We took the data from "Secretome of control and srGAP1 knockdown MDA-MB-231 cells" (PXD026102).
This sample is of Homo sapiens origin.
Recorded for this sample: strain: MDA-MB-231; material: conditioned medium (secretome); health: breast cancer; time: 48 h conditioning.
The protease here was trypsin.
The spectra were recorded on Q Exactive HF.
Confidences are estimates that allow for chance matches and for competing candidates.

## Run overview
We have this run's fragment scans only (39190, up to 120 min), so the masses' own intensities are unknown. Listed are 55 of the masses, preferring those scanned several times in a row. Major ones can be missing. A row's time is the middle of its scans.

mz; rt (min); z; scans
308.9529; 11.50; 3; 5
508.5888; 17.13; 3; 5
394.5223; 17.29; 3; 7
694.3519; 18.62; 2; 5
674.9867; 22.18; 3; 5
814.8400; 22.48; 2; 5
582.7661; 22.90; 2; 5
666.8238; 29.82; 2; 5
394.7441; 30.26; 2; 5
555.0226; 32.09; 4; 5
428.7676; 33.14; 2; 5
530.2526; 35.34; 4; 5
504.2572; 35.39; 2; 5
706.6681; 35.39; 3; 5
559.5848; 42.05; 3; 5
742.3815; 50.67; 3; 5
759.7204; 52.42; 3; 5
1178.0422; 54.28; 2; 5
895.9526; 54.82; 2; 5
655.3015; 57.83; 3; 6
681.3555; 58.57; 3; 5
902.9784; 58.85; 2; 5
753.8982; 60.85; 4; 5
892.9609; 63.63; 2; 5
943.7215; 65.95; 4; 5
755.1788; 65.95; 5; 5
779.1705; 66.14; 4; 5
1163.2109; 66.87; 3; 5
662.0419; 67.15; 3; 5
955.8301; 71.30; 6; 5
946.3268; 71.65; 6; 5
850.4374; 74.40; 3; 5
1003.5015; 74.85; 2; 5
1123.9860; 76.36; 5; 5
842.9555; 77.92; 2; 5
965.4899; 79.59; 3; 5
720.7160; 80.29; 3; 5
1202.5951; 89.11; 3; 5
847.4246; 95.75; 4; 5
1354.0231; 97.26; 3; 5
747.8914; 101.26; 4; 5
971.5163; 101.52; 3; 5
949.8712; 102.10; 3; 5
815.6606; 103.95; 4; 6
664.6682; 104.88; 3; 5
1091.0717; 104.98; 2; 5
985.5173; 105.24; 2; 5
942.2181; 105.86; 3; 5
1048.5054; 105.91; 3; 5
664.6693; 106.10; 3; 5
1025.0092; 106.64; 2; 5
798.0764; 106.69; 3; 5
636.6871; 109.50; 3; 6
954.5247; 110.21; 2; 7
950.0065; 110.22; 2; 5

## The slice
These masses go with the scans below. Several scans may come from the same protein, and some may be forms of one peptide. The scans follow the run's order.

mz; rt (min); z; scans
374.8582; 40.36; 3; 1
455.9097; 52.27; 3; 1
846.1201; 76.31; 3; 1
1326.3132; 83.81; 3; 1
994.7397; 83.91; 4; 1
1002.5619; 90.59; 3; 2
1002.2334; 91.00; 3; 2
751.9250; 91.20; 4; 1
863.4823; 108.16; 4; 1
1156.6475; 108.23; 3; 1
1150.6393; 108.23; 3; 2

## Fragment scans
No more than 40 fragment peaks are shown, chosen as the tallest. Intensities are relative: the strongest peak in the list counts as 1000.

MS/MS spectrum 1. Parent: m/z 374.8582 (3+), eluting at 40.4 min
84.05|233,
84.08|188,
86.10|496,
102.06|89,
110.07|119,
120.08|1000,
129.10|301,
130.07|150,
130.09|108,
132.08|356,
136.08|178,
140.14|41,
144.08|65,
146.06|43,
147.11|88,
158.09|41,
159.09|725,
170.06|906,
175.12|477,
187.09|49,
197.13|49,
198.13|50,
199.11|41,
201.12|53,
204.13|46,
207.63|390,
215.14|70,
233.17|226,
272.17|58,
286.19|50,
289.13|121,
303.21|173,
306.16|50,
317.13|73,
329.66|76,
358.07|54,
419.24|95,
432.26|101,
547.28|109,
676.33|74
Ions assigned:
175.12	y1
303.21	y2
432.26	y3
547.28	y4
676.33	y5
158.09	y1-NH3
286.19	y2-NH3
207.63	y3-H2O(2+)
329.66	y5-H2O(2+)
306.16	a2
84.05	imm E-H2O
84.08	imm K-NH3
86.10	imm L/I
102.06	imm E
120.08	imm F
159.09	imm W
Best candidate: WFLEDEKR, near certain

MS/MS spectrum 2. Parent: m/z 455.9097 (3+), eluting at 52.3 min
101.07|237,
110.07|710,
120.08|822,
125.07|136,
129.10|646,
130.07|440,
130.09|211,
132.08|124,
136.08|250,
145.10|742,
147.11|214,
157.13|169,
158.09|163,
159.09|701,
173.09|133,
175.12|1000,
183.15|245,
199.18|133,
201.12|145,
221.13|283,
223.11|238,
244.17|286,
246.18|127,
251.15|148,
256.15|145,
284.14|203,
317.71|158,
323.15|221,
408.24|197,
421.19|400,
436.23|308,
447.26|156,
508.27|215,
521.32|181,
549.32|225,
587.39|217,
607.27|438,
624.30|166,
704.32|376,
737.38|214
Ions assigned:
175.12	y1
421.19	y3
607.27	y4
704.32	y5
436.23	b4
549.32	b5
158.09	y1-NH3
408.24	a4
521.32	a5
323.15	int GQH
101.07	imm Q
110.07	imm H
159.09	imm W
Best candidate: LGQHLLPWMDR, near certain

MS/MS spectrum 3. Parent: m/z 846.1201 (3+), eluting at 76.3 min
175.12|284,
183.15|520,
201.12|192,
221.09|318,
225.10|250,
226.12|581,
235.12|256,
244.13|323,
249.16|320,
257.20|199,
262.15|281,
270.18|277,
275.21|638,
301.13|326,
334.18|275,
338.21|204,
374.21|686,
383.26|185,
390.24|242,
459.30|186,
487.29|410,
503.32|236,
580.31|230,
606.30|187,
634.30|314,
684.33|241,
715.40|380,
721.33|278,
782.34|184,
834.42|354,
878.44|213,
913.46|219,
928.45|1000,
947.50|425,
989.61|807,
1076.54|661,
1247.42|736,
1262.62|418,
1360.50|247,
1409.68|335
Ions assigned:
275.21	y2
390.24	y3
503.32	y4
989.61	y8
221.09	b2
334.18	b3
634.30	b5
721.33	b6
834.42	b7
947.50	b8
1076.54	b9
1262.62	b10
1409.68	b11
257.20	y2-H2O
606.30	a5
374.21	int PLY
487.29	int PLYL
715.40	int PLYLLD
Best candidate: YGLYHSLLEWFHPLYLLDKK with an M+1 precursor, near certain

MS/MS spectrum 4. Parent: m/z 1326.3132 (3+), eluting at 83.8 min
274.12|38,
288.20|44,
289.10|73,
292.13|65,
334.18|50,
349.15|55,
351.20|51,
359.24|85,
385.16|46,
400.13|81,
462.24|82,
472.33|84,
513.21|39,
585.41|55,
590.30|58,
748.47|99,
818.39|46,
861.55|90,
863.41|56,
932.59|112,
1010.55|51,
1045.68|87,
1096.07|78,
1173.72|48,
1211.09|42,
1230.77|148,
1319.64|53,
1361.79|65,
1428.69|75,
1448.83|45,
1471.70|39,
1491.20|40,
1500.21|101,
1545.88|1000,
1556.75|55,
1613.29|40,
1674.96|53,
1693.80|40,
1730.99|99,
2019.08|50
Ions assigned:
288.20	y2
359.24	y3
472.33	y4
585.41	y5
748.47	y6
861.55	y7
932.59	y8
1045.68	y9
1173.72	y10
1230.77	y11
1361.79	y12
1448.83	y13
1545.88	y14
1730.99	y16
2019.08	y18
1096.07	y20(2+)
1211.09	y22(2+)
1471.70	y27(2+)
1500.21	y28(2+)
1556.75	y29(2+)
1613.29	y30(2+)
334.18	b3
462.24	b4
590.30	b5
863.41	b7
1491.20	y28-H2O(2+)
1319.64	p-H2O(3+)
274.12	int C(cam)L
289.10	int QC(cam)
292.13	int YQ
349.15	int GYQ
Best candidate: LGYQQC(cam)LLGSAFSEDDGDC(cam)QGKPSMGQLALYLLALR with an M+2 precursor, near certain

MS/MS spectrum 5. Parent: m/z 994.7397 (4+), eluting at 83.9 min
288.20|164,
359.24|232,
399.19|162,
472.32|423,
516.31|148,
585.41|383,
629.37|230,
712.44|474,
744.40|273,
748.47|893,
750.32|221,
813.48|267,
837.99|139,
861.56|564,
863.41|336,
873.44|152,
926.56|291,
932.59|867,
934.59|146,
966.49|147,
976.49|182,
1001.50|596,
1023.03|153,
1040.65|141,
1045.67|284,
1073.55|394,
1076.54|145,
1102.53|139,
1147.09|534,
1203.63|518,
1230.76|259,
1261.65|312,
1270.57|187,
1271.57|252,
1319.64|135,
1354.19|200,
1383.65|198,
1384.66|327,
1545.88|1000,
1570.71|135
Ions assigned:
288.20	y2
359.24	y3
472.32	y4
585.41	y5
748.47	y6
861.56	y7
932.59	y8
1045.67	y9
1230.76	y11
1545.88	y14
750.32	b6
863.41	b7
976.49	b8
1102.53	b10-H2O
Best candidate: LGYQQC(cam)LLGSAFSEDDGDC(cam)QGKPSMGQLALYLLALR with an M+1 precursor, very likely

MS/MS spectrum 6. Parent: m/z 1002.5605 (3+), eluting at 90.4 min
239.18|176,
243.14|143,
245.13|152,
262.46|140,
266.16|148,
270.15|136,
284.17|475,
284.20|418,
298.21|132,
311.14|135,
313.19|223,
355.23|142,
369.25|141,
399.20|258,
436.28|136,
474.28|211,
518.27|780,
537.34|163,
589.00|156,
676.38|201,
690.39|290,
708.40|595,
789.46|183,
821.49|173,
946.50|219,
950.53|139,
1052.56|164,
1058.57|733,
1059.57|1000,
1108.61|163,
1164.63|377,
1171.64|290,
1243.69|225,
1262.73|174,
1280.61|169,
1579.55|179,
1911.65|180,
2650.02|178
Ions assigned:
284.17	y2
399.20	y3
708.40	y6
821.49	y7
789.46	y14(2+)
284.20	b3
266.16	y2-H2O
537.34	b6-H2O
950.53	b10-H2O
298.21	int ALL
355.23	int QLL
369.25	int ALLA
Best candidate: VALLASLQDGAFQNALMISQLLPVLN(deam)HK, very likely

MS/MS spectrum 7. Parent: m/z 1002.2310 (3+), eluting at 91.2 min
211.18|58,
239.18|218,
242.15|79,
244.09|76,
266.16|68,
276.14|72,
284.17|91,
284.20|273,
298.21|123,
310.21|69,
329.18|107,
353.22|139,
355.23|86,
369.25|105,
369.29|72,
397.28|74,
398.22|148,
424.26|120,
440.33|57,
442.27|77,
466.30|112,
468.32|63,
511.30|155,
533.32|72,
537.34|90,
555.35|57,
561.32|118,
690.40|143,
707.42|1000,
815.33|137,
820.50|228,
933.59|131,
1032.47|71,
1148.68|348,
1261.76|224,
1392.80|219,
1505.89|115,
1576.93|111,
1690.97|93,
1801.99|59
Against scan 6, this peptide measures about 0.99 Da lighter. The peaks in common include that scan's b3 and y2. Moved by the same mass: scan 6's y3 to 398.22, y6 to 707.42, y7 to 820.50.
Ions assigned:
284.17	y2
398.22	y3
511.30	y4
707.42	y6
820.50	y7
933.59	y8
1148.68	y10
1261.76	y11
1392.80	y12
1505.89	y13
1576.93	y14
1690.97	y15
284.20	b3
397.28	b4
468.32	b5
555.35	b6
266.16	y2-H2O
690.40	y6-NH3
1801.99	y16-NH3
537.34	b6-H2O
369.29	a4
440.33	a5
242.15	int LQ
244.09	int QD
276.14	int FQ
298.21	int ALL
310.21	int LPV
329.18	int SLQ
355.23	int QLL
369.25	int ALLA
424.26	int PVLN
442.27	int ISQL
561.32	int PVLNH
Best candidate: VALLASLQDGAFQNALMISQLLPVLNHK, near certain

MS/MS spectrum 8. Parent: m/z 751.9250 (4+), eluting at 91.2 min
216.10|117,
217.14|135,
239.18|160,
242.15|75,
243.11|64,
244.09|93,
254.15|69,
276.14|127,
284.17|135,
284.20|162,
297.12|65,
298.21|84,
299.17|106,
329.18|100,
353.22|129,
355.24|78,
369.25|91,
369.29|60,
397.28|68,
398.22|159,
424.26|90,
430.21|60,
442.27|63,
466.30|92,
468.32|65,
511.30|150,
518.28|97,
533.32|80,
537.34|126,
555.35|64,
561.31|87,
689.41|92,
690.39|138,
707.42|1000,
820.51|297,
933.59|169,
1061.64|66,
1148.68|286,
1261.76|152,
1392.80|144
Same neutral mass as scan 7, in a different charge state and at about the same time. Recurring here: scan 7's y3, y4, y6, y7, y8, y10, y11 and y12.
Ions assigned:
284.17	y2
398.22	y3
511.30	y4
707.42	y6
820.51	y7
933.59	y8
1061.64	y9
1148.68	y10
1261.76	y11
1392.80	y12
284.20	b3
397.28	b4
468.32	b5
555.35	b6
690.39	y6-NH3
537.34	b6-H2O
369.29	a4
216.10	int SQ
242.15	int LQ
243.11	int QN
244.09	int QD
276.14	int FQ
298.21	int ALL
299.17	int NAL
329.18	int SLQ
355.24	int QLL
369.25	int ALLA
424.26	int PVLN
430.21	int NALM
442.27	int ISQL
561.31	int PVLNH
Best candidate: VALLASLQDGAFQNALMISQLLPVLNHK, near certain

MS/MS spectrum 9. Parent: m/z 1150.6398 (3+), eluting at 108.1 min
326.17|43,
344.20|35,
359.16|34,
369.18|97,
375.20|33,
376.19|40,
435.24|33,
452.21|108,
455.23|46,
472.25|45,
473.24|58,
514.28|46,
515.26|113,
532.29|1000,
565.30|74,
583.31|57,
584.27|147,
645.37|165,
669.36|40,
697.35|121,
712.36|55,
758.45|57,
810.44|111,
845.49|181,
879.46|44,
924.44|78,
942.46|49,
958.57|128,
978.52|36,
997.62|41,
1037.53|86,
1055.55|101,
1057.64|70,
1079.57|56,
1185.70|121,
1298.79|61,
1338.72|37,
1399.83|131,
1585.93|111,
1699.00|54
Ions assigned:
435.24	y3
532.29	y4
645.37	y5
758.45	y6
845.49	y7
958.57	y8
1057.64	y9
1185.70	y10
1298.79	y11
1399.83	y12
1585.93	y14
1699.00	y15
344.20	b3
473.24	b4
712.36	b7
942.46	b9
1055.55	b10
514.28	y4-H2O
515.26	y4-NH3
924.44	b9-H2O
1037.53	b10-H2O
359.16	int TQE
369.18	int EPAA
455.23	int PQTQ
583.31	int PAAETI
584.27	int PQTQE
697.35	int PQTQEI
Best candidate: VMLEPAAETIPQTQEIISVTLQVLSLLPPYR, near certain

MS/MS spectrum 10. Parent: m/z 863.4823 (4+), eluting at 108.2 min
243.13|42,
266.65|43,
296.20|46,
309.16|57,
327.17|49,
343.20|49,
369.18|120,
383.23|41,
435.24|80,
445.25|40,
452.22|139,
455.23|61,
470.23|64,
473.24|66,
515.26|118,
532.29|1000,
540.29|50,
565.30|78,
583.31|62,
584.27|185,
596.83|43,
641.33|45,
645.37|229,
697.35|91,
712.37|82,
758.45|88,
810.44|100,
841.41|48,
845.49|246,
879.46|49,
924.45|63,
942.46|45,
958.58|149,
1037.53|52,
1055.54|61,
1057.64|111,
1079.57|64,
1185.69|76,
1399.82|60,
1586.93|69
Ions assigned:
435.24	y3
532.29	y4
266.65	y4(2+)
645.37	y5
758.45	y6
845.49	y7
958.58	y8
1057.64	y9
1185.69	y10
1399.82	y12
473.24	b4
641.33	b6
712.37	b7
841.41	b8
942.46	b9
1055.54	b10
515.26	y4-NH3
455.23	b4-H2O
924.45	b9-H2O
1037.53	b10-H2O
445.25	a4
243.13	int LE
309.16	int PQT-H2O
327.17	int PQT
343.20	int TLQ
369.18	int EPAA
470.23	int PAAET
583.31	int PAAETI
584.27	int PQTQE
697.35	int PQTQEI
Best candidate: VMLEPAAETIPQTQEIISVTLQVLSLLPPYR with an M+1 precursor, very likely

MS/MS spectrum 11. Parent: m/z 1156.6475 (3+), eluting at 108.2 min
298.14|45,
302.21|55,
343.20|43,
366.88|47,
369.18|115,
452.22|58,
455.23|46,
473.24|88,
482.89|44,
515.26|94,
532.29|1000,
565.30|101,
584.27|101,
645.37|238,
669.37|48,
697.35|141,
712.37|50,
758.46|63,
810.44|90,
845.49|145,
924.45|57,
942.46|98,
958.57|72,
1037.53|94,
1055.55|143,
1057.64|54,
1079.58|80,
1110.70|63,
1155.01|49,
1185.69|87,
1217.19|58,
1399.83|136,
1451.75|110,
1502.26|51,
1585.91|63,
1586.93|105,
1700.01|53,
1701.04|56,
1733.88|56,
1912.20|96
Ions assigned:
532.29	y4
645.37	y5
758.46	y6
845.49	y7
958.57	y8
1057.64	y9
1185.69	y10
1399.83	y12
1585.91	y14
473.24	b4
712.37	b7
942.46	b9
1055.55	b10
515.26	y4-NH3
455.23	b4-H2O
924.45	b9-H2O
1037.53	b10-H2O
298.14	int EPA
343.20	int TLQ
369.18	int EPAA
1586.93	y14 iso1
Best candidate: VMLEPAAETIP(ox)QTQEIISVTLQVLSLLPPYR with an M+2 precursor, very likely

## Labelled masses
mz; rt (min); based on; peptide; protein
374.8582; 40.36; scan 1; WFLEDEKR; TCN2
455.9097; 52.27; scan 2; LGQHLLPWMDR; TCN2
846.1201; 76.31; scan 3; YGLYHSLLEWFHPLYLLDKK with an M+1 precursor; FUCA1
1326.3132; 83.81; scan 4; LGYQQC(cam)LLGSAFSEDDGDC(cam)QGKPSMGQLALYLLALR with an M+2 precursor; TCN2
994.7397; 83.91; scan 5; LGYQQC(cam)LLGSAFSEDDGDC(cam)QGKPSMGQLALYLLALR with an M+1 precursor; TCN2
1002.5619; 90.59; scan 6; VALLASLQDGAFQNALMISQLLPVLN(deam)HK; TCN2
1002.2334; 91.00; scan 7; VALLASLQDGAFQNALMISQLLPVLNHK; TCN2
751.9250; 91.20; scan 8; VALLASLQDGAFQNALMISQLLPVLNHK; TCN2
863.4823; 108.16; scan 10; VMLEPAAETIPQTQEIISVTLQVLSLLPPYR with an M+1 precursor; TCN2
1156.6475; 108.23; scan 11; VMLEPAAETIP(ox)QTQEIISVTLQVLSLLPPYR with an M+2 precursor; TCN2
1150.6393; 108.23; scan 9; VMLEPAAETIPQTQEIISVTLQVLSLLPPYR; TCN2

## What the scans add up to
- Scans 1, 2, 4, 5, 6, 7, 8, 9, 10 and 11: 5 peptides of Transcobalamin-2 (TCN2, P20062). These scans cover residues 34-44, 78-113, 133-140, 272-299 and 314-344 of its 427 residues.